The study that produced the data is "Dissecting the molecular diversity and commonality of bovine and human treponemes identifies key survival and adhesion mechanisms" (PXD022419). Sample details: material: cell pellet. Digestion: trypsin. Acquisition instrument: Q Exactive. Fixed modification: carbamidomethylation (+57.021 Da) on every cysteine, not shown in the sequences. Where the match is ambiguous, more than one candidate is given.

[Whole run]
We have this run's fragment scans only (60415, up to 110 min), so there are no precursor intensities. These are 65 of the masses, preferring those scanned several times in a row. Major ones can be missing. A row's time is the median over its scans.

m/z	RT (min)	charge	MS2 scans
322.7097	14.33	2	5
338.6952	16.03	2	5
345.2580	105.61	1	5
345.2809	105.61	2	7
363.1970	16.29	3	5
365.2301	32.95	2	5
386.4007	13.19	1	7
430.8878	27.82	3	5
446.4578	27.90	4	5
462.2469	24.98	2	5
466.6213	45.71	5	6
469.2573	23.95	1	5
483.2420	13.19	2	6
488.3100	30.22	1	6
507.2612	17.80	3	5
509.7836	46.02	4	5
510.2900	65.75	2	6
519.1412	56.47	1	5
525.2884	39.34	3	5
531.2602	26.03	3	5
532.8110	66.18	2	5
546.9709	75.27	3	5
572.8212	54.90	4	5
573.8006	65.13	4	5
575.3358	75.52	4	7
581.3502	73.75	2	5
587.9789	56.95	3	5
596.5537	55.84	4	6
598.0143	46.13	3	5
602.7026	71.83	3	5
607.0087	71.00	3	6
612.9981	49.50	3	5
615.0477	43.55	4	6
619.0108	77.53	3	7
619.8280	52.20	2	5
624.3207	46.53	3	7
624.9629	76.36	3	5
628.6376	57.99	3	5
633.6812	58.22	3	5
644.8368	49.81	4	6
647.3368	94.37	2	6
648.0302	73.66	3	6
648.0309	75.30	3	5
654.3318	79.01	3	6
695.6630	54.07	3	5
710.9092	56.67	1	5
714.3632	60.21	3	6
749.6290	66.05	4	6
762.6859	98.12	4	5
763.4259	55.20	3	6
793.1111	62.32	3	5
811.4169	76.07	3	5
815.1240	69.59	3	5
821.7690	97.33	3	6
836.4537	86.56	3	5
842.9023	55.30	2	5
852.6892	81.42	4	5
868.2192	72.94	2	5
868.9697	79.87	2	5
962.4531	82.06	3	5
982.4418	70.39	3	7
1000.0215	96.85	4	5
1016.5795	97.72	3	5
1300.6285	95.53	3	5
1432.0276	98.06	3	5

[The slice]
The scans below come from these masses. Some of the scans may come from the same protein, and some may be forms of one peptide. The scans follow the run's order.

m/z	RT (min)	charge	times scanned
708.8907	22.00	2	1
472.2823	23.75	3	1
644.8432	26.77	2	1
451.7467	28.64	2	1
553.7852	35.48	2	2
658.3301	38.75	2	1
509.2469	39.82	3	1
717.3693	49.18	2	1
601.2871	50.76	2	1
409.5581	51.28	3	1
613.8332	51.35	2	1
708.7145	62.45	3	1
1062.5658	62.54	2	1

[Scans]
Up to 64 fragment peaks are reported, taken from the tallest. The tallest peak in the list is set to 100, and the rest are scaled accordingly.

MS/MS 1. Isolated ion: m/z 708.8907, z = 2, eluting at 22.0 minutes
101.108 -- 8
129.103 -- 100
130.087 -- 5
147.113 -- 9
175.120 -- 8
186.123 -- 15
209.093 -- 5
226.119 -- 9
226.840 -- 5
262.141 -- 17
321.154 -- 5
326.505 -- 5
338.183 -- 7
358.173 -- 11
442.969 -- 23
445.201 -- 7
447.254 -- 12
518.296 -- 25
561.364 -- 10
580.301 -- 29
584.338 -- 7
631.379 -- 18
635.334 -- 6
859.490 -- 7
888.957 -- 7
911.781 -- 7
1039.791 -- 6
Best candidate: KNDTVEVIAGKDK (very high, 99%)
Matched peaks: y1 at 147.113, y2 at 262.141, y4 at 447.254, y5 at 518.296, y6 at 631.379, y8 at 859.490, b3 at 358.173, y1-H2O at 129.103, y1-NH3 at 130.087, b2-NH3 at 226.119, a1 at 101.108

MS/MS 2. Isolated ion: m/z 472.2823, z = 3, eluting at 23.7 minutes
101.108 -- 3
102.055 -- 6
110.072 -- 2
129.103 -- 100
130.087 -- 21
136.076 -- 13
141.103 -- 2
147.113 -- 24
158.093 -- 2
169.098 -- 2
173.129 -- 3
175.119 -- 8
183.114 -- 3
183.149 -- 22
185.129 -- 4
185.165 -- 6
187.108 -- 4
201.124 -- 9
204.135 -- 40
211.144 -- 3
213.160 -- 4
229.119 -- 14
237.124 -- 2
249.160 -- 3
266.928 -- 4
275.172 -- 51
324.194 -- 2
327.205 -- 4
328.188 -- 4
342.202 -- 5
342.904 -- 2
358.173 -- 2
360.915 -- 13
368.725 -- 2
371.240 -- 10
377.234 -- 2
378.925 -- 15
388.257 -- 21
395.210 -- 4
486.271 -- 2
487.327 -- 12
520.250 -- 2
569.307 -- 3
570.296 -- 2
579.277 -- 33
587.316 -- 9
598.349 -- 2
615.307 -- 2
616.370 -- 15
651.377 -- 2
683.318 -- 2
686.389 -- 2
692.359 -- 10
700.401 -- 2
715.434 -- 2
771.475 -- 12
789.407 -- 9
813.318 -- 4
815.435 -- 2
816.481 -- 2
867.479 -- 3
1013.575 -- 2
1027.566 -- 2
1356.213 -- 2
Best candidate: IKKNDTVEVIAGK (very high, 99%)
Matched peaks: y1 at 147.113, y2 at 204.135, y3 at 275.172, y4 at 388.257, y5 at 487.327, y6 at 616.370, y7 at 715.434, y8 at 816.481, y12++ at 651.377, b6 at 700.401, y1-H2O at 129.103, y1-NH3 at 130.087, y2-NH3 at 187.108, internal EVI-H2O at 324.194, internal VEV at 328.188, internal EVI at 342.202, internal KND at 358.173, internal KKN at 371.240, internal KKND at 486.271, Imm-K at 101.108, Imm-E at 102.055

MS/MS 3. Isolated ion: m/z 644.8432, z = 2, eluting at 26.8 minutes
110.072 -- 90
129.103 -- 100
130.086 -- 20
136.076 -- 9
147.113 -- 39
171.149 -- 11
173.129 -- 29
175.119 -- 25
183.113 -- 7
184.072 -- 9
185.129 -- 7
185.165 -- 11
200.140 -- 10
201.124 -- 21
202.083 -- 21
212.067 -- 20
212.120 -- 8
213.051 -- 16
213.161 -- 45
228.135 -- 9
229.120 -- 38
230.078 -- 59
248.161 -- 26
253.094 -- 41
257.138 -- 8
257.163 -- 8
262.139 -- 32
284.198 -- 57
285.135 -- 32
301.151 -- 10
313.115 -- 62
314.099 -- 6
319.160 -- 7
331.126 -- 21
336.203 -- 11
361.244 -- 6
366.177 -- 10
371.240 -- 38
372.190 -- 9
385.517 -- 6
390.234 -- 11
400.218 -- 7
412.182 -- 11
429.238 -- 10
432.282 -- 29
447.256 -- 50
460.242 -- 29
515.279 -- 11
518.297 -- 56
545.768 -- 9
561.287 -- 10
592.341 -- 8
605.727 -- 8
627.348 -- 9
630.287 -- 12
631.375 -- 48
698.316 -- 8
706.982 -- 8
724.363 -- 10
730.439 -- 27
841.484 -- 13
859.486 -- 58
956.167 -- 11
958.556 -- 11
Relative to scan 1, this peptide measures about 128.10 Da lighter. Shared peaks include scan 1's y1, y2, y4, y5, y6 and y8. Moved by the same mass: scan 1's b3 to 230.078 (b2 here).
Best candidate: NDTVEVIAGKDK (very high, 99%)
Matched peaks: y1 at 147.113, y2 at 262.139, y3 at 390.234, y4 at 447.256, y5 at 518.297, y6 at 631.375, y7 at 730.439, y8 at 859.486, y9 at 958.556, b2 at 230.078, b3 at 331.126, y1-H2O at 129.103, y1-NH3 at 130.086, y8-H2O at 841.484, b2-H2O at 212.067, b2-NH3 at 213.051, b3-H2O at 313.115, b3-NH3 at 314.099, b4-H2O at 412.182, a2 at 202.083, internal TV-CO at 173.129, internal TV-H2O at 183.113, internal IA at 185.129, internal VI-CO at 185.165, internal TV at 201.124, internal VI at 213.161, internal VE at 229.120, internal VIA at 284.198, internal GKD at 301.151, internal AGKD at 372.190

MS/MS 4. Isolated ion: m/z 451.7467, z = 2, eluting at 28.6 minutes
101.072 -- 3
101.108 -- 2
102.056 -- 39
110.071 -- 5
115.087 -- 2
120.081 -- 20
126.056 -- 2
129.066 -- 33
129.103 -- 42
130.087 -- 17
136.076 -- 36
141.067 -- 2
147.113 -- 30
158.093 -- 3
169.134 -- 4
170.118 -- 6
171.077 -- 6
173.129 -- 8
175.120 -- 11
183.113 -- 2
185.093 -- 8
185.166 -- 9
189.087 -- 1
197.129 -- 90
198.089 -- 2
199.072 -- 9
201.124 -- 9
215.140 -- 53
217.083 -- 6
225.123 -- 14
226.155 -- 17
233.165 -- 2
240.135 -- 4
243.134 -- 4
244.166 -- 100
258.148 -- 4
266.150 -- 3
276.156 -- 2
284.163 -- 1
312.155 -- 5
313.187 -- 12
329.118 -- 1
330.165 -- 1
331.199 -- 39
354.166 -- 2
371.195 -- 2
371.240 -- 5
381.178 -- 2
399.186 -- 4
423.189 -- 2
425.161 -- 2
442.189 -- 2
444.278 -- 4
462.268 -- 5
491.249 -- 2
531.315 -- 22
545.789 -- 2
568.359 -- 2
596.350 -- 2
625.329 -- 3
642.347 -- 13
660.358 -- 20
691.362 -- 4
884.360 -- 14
Best candidate: EIESLSPK (very high, 99%)
Matched peaks: y1 at 147.113, y2 at 244.166, y3 at 331.199, y4 at 444.278, y5 at 531.315, y6 at 660.358, b2 at 243.134, y1-H2O at 129.103, y1-NH3 at 130.087, y2-H2O at 226.155, y3-H2O at 313.187, y6-H2O at 642.347, b2-H2O at 225.123, b3-H2O at 354.166, a1 at 102.056, a2 at 215.140, internal SL-CO at 173.129, internal SL-H2O at 183.113, internal SP at 185.093, internal ES-CO at 189.087, internal ES-H2O at 199.072, internal SL at 201.124, internal ES at 217.083, internal IES-H2O at 312.155, internal IES at 330.165, Imm-K at 101.108

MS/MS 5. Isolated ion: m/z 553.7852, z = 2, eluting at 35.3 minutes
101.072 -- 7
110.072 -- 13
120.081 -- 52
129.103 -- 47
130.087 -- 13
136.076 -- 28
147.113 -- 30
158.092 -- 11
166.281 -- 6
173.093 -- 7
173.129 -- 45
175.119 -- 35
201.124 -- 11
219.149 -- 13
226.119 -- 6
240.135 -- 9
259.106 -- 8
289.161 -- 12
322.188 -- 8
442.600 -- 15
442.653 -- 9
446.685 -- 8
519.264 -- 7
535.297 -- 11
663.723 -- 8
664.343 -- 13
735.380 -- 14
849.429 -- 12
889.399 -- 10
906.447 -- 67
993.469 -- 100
Best candidate: ISGNAENVFR (very high, 99%)
Matched peaks: y1 at 175.119, y2 at 322.188, y4 at 535.297, y5 at 664.343, y6 at 735.380, y7 at 849.429, y8 at 906.447, y9 at 993.469, b2 at 201.124, y1-NH3 at 158.092, b3-H2O at 240.135, a2 at 173.129, internal SGN at 259.106, Imm-F at 120.081

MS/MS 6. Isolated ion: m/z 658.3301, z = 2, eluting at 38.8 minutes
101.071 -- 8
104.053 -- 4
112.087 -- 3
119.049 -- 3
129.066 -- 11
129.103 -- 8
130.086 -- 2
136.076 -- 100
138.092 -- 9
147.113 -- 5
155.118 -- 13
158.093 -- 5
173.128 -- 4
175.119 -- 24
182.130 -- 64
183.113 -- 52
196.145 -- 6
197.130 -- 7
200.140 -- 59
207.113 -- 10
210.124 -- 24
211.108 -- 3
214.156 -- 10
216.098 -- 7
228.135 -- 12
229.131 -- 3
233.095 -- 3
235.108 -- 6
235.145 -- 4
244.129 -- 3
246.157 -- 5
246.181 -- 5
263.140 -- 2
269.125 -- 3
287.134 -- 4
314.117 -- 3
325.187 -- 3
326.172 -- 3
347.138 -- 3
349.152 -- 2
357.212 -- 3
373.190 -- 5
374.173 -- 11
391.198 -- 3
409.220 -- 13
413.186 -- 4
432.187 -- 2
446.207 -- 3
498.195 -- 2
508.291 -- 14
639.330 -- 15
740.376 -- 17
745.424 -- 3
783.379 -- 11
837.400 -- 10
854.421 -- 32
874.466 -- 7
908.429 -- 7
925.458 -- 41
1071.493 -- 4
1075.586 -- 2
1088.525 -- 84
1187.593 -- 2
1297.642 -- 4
Best candidate: QVYANTMVYAR (very high, 99%)
Matched peaks: y1 at 175.119, y2 at 246.157, y3 at 409.220, y4 at 508.291, y5 at 639.330, y6 at 740.376, y7 at 854.421, y8 at 925.458, y9 at 1088.525, y10 at 1187.593, b2 at 228.135, b3 at 391.198, y1-NH3 at 158.093, y2-NH3 at 229.131, y7-NH3 at 837.400, y8-NH3 at 908.429, y9-NH3 at 1071.493, b2-H2O at 210.124, b2-NH3 at 211.108, b3-H2O at 373.190, b3-NH3 at 374.173, a1 at 101.071, a2 at 200.140, internal YA-CO at 207.113, internal NT at 216.098, internal TM at 233.095, internal YA at 235.108, internal VY-CO at 235.145, internal VY at 263.140, internal ANT-H2O at 269.125, internal ANT at 287.134, internal NTM at 347.138, internal YAN at 349.152, internal NTMV at 446.207, Imm-M at 104.053, Imm-R-NH3 at 112.087, Imm-Y at 136.076

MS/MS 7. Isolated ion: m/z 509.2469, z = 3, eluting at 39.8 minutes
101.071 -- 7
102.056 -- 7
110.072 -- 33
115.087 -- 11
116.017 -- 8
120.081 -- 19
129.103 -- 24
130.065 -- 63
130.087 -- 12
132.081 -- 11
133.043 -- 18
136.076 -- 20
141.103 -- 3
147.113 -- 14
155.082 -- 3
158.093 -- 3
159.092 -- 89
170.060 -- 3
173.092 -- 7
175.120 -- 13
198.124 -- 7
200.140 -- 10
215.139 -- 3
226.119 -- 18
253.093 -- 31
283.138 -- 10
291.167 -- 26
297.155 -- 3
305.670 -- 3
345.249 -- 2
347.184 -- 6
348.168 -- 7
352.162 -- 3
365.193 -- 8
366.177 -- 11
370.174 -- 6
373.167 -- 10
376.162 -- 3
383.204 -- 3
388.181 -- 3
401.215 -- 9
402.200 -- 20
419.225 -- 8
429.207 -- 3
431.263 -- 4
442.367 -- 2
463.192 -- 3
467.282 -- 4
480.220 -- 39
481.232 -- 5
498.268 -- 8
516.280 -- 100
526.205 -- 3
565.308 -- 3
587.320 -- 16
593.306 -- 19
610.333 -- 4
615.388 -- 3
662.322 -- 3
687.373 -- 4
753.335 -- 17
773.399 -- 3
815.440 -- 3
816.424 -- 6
Best candidate: NIHDLCWAPQGSK (very high, 99%)
Matched peaks: y1 at 147.113, y3 at 291.167, y4 at 419.225, y5 at 516.280, y6 at 587.320, y7 at 773.399, b3 at 365.193, b4 at 480.220, b5 at 593.306, b5++ at 297.155, b6 at 753.335, y1-H2O at 129.103, y1-NH3 at 130.087, y4-H2O at 401.215, y4-NH3 at 402.200, y5-H2O at 498.268, b3-H2O at 347.184, b3-NH3 at 348.168, b4-NH3 at 463.192, a2 at 200.140, a5 at 565.308, internal PQ-CO at 198.124, internal PQ at 226.119, internal HD at 253.093, internal PQG at 283.138, internal IHD at 366.177, internal PQGS at 370.174, internal HDLC at 526.205, Imm-Q at 101.071, Imm-H at 110.072, Imm-C(cam) at 133.043, Imm-W at 159.092

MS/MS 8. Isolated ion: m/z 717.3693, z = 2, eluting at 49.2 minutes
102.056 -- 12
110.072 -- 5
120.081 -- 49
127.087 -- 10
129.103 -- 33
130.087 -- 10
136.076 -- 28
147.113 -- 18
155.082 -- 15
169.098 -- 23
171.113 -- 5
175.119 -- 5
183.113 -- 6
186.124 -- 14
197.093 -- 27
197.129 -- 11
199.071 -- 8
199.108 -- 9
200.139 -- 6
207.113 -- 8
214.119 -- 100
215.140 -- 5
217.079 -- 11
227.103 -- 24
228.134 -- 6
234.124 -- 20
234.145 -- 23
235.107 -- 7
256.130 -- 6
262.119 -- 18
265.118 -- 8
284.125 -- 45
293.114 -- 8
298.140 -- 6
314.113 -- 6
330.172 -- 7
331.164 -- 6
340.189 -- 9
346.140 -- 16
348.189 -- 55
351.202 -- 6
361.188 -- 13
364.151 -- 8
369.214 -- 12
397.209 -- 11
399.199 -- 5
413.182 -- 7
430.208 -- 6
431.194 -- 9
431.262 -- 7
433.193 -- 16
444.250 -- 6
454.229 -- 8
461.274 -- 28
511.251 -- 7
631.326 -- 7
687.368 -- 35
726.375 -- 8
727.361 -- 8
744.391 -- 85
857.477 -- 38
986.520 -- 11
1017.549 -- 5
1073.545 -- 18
Best candidate: VNFSEIGPEINSK (very high, 99%)
Matched peaks: y1 at 147.113, y2 at 234.145, y3 at 348.189, y4 at 461.274, y6 at 687.368, y7 at 744.391, y8 at 857.477, y9 at 986.520, y10 at 1073.545, b2 at 214.119, b3 at 361.188, y1-H2O at 129.103, y1-NH3 at 130.087, y3-NH3 at 331.164, y4-NH3 at 444.250, y7-H2O at 726.375, y7-NH3 at 727.361, b2-NH3 at 197.093, b4-H2O at 430.208, b4-NH3 at 431.194, a2 at 186.124, internal GP-CO at 127.087, internal GP at 155.082, internal IG at 171.113, internal PE-CO at 199.108, internal IN-CO at 200.139, internal FS-CO at 207.113, internal PE at 227.103, internal IN at 228.134, internal NF-CO at 234.124, internal FS at 235.107, internal NF at 262.119, internal GPE at 284.125, internal PEI at 340.189, internal FSE-H2O at 346.140, internal FSE at 364.151, internal EIGP at 397.209, internal PEIN at 454.229, Imm-E at 102.056, Imm-F at 120.081

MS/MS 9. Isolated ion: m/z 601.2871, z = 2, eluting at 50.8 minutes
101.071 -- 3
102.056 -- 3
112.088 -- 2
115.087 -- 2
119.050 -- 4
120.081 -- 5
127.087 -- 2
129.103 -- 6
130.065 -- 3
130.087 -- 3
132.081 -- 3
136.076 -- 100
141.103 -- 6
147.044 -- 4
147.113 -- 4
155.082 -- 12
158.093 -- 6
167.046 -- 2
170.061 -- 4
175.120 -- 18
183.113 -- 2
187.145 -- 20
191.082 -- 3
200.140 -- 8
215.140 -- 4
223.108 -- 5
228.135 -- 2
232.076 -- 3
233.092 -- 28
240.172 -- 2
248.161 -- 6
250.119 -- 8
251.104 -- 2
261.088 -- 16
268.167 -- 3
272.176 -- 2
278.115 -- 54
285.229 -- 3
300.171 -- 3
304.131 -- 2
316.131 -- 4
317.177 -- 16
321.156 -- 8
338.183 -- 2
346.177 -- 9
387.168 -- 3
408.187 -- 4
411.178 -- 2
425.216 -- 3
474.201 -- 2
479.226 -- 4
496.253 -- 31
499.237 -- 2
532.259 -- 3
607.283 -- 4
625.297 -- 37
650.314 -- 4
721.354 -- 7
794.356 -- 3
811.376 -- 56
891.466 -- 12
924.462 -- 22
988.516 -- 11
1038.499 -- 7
Best candidate: YNIWEASYR (very high, 99%)
Matched peaks: y1 at 175.120, y2 at 338.183, y3 at 425.216, y4 at 496.253, y5 at 625.297, y6 at 811.376, y7 at 924.462, y8 at 1038.499, b2 at 278.115, y1-NH3 at 158.093, y2-NH3 at 321.156, y3-NH3 at 408.187, y4-NH3 at 479.226, y5-H2O at 607.283, y6-NH3 at 794.356, b2-NH3 at 261.088, a2 at 250.119, internal NI-CO at 200.140, internal SY-CO at 223.108, internal NI at 228.135, internal SY-H2O at 233.092, internal SY at 251.104, internal IW-CO at 272.176, internal IW at 300.171, internal WE at 316.131, internal WEA at 387.168, internal WEAS at 474.201, Imm-E at 102.056, Imm-R-NH3 at 112.088, Imm-Y at 136.076

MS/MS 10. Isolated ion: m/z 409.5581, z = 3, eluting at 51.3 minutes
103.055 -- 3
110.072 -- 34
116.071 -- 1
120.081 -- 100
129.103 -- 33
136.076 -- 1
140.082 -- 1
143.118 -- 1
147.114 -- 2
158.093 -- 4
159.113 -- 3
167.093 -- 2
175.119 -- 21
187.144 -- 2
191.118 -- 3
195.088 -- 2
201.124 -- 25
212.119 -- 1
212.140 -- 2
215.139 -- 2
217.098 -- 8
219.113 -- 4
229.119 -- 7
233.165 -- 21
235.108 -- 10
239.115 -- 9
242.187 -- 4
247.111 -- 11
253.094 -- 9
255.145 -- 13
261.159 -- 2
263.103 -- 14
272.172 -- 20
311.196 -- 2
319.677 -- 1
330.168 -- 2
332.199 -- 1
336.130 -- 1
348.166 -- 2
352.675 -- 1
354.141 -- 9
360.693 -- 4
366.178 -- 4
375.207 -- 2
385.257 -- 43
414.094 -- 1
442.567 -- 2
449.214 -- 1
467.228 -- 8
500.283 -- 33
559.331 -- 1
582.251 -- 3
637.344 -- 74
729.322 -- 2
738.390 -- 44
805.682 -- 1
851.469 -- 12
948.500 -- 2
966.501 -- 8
Best candidate: IFDLTHDIPR (very high, 99%)
Matched peaks: y1 at 175.119, y2 at 272.172, y3 at 385.257, y4 at 500.283, y5 at 637.344, y6 at 738.390, y7 at 851.469, y8 at 966.501, b2 at 261.159, y1-NH3 at 158.093, y2-NH3 at 255.145, y6-H2O++ at 360.693, a2 at 233.165, internal LT-CO at 187.144, internal DL-CO at 201.124, internal LT at 215.139, internal DL at 229.119, internal FD-CO at 235.108, internal TH at 239.115, internal HD at 253.094, internal FD at 263.103, internal DLT at 330.168, internal THD-H2O at 336.130, internal THD at 354.141, internal HDI at 366.178, internal DLTH at 467.228, Imm-H at 110.072, Imm-F at 120.081

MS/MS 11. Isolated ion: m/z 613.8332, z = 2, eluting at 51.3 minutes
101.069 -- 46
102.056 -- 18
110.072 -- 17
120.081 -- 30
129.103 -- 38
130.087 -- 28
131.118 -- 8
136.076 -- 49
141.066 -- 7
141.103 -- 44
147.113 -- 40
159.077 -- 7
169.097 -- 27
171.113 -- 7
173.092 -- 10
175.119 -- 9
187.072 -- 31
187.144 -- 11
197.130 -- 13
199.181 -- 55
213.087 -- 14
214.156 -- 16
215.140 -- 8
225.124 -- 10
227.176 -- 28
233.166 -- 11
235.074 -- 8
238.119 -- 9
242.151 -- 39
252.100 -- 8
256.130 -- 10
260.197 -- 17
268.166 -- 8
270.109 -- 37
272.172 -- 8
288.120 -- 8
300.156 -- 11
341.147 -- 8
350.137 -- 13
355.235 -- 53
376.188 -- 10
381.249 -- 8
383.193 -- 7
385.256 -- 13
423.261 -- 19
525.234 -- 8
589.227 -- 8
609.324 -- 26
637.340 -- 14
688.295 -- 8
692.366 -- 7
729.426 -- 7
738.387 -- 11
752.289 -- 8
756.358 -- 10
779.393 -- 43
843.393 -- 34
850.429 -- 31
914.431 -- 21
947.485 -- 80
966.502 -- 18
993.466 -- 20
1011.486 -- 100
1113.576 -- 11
Same neutral mass as scan 10, in a different charge state and at about the same time. Recurring here: that scan's y1, y2, y3, y5, y6 and y8.
Best candidate: IFDLTHDIPR (high, 90%)
Matched peaks: y1 at 175.119, y2 at 272.172, y3 at 385.256, y5 at 637.340, y6 at 738.387, y8 at 966.502, y9 at 1113.576, b3 at 376.188, a2 at 233.166, Imm-H at 110.072, Imm-F at 120.081
Probably co-isolated: ILQLGETAPASM(ox)GEYLK (3+), giving y1 at 147.113, b2 at 227.176, y2 at 260.197, b3 at 355.235, y3 at 423.261, y5 at 609.324, y6 at 756.358, y7 at 843.393, y8 at 914.431, y9 at 1011.486

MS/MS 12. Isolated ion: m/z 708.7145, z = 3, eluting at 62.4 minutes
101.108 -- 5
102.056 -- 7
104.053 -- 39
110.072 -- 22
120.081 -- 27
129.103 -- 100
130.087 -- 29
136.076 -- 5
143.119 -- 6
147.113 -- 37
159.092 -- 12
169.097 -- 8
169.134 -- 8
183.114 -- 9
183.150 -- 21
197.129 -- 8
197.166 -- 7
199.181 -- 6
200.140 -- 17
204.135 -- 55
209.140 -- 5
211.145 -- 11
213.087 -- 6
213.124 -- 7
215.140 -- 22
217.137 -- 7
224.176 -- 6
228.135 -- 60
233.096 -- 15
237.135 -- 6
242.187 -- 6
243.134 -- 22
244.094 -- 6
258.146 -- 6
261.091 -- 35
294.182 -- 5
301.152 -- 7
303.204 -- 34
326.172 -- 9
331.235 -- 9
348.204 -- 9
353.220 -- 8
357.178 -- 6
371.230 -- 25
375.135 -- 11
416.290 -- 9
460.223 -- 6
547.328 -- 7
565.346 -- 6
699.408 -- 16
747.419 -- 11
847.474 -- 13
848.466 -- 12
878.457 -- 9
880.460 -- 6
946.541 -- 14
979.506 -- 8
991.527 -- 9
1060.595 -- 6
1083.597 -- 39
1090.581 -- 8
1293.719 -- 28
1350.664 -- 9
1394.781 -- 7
Best candidate: GGIMEIETPIHVSNVMIVGK (very high, 99%)
Matched peaks: y1 at 147.113, y2 at 204.135, y3 at 303.204, y4 at 416.290, y5 at 547.328, y8 at 847.474, y9 at 946.541, y10 at 1083.597, y13 at 1394.781, b3 at 228.135, y1-H2O at 129.103, y1-NH3 at 130.087, a3 at 200.140, internal PI-CO at 183.150, internal HV-CO at 209.140, internal PI at 211.145, internal EI-CO at 215.140, internal ME-CO at 233.096, internal HV at 237.135, internal EI at 243.134, internal ME at 261.091, internal VSN at 301.152, internal PIH at 348.204, Imm-K at 101.108, Imm-E at 102.056, Imm-M at 104.053, Imm-H at 110.072

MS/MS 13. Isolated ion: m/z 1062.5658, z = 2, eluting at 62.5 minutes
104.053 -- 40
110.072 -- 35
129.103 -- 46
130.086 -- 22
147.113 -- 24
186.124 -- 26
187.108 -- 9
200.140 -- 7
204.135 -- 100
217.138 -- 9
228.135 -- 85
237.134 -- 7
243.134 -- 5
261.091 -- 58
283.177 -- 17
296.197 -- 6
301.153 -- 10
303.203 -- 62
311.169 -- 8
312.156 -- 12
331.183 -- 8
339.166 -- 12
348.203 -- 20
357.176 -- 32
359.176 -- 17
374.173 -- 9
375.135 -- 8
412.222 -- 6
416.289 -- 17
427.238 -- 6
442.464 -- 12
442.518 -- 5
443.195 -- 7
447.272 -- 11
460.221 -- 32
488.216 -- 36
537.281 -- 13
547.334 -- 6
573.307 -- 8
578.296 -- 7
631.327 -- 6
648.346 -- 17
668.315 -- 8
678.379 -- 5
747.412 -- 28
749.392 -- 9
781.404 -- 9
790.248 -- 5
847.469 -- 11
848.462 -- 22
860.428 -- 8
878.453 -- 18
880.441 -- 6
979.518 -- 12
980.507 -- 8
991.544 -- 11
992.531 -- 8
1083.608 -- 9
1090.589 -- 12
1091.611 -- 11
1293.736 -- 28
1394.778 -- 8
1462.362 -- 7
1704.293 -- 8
Same neutral mass as scan 12, at another charge and at about the same time. The peaks in common include that scan's y1, y2, y3, y4, y5, y8, y10 and y13.
Best candidate: GGIMEIETPIHVSNVMIVGK (very high, 99%)
Matched peaks: y1 at 147.113, y2 at 204.135, y3 at 303.203, y4 at 416.289, y5 at 547.334, y8 at 847.469, y10 at 1083.608, y12 at 1293.736, y13 at 1394.778, b3 at 228.135, b4 at 359.176, b5 at 488.216, y1-H2O at 129.103, y1-NH3 at 130.086, y2-H2O at 186.124, y2-NH3 at 187.108, b19-H2O++ at 980.507, a3 at 200.140, a4 at 331.183, a5 at 460.221, internal HV at 237.134, internal EI at 243.134, internal ME at 261.091, internal VSN at 301.153, internal PIH at 348.203, internal IME at 374.173, internal PIHV at 447.272, internal PIHVSN at 648.346, Imm-M at 104.053, Imm-H at 110.072

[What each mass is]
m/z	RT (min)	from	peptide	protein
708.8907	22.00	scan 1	KNDTVEVIAGKDK	rplX
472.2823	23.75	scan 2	IKKNDTVEVIAGK	rplX
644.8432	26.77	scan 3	NDTVEVIAGKDK	rplX
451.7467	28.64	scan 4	EIESLSPK	Hydrolase, NUDIX family (A0A0B7GRM3)
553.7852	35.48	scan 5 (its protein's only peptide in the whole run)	ISGNAENVFR	acpS (rests on one peptide)
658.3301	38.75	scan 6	QVYANTMVYAR	S-adenosyl-l-methionine hydroxide adenosyltransferase family protein (A0AAE6IR48)
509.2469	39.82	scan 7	NIHDLCWAPQGSK	Hydrolase, NUDIX family (A0A0B7GRM3)
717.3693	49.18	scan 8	VNFSEIGPEINSK	S-adenosyl-l-methionine hydroxide adenosyltransferase family protein (A0AAE6IR48)
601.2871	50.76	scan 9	YNIWEASYR	S-adenosyl-l-methionine hydroxide adenosyltransferase family protein (A0AAE6IR48)
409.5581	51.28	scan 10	IFDLTHDIPR	S-adenosyl-l-methionine hydroxide adenosyltransferase family protein (A0AAE6IR48)
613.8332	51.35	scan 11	IFDLTHDIPR	S-adenosyl-l-methionine hydroxide adenosyltransferase family protein (A0AAE6IR48)
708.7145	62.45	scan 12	GGIMEIETPIHVSNVMIVGK	rplX
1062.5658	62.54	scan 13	GGIMEIETPIHVSNVMIVGK	rplX

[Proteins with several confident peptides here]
- Scans 1, 2, 3, 12 and 13: 4 peptides of Large ribosomal subunit protein uL24 (rplX, A0A0B7H208, Treponema phagedenis). These scans cover residues 7-21 and 58-77 of its 103 residues.
- Scans 4 and 7: 2 peptides of Hydrolase, NUDIX family (FUT82_12625, A0A0B7GRM3, Treponema phagedenis). These scans cover residues 3-15 and 27-34 of its 189 residues.
- Scans 6, 8, 9, 10 and 11: 4 peptides of S-adenosyl-l-methionine hydroxide adenosyltransferase family protein (FUT82_00160, A0AAE6IR48, Treponema phagedenis). These scans cover residues 38-56, 152-164 and 226-236 of its 287 residues.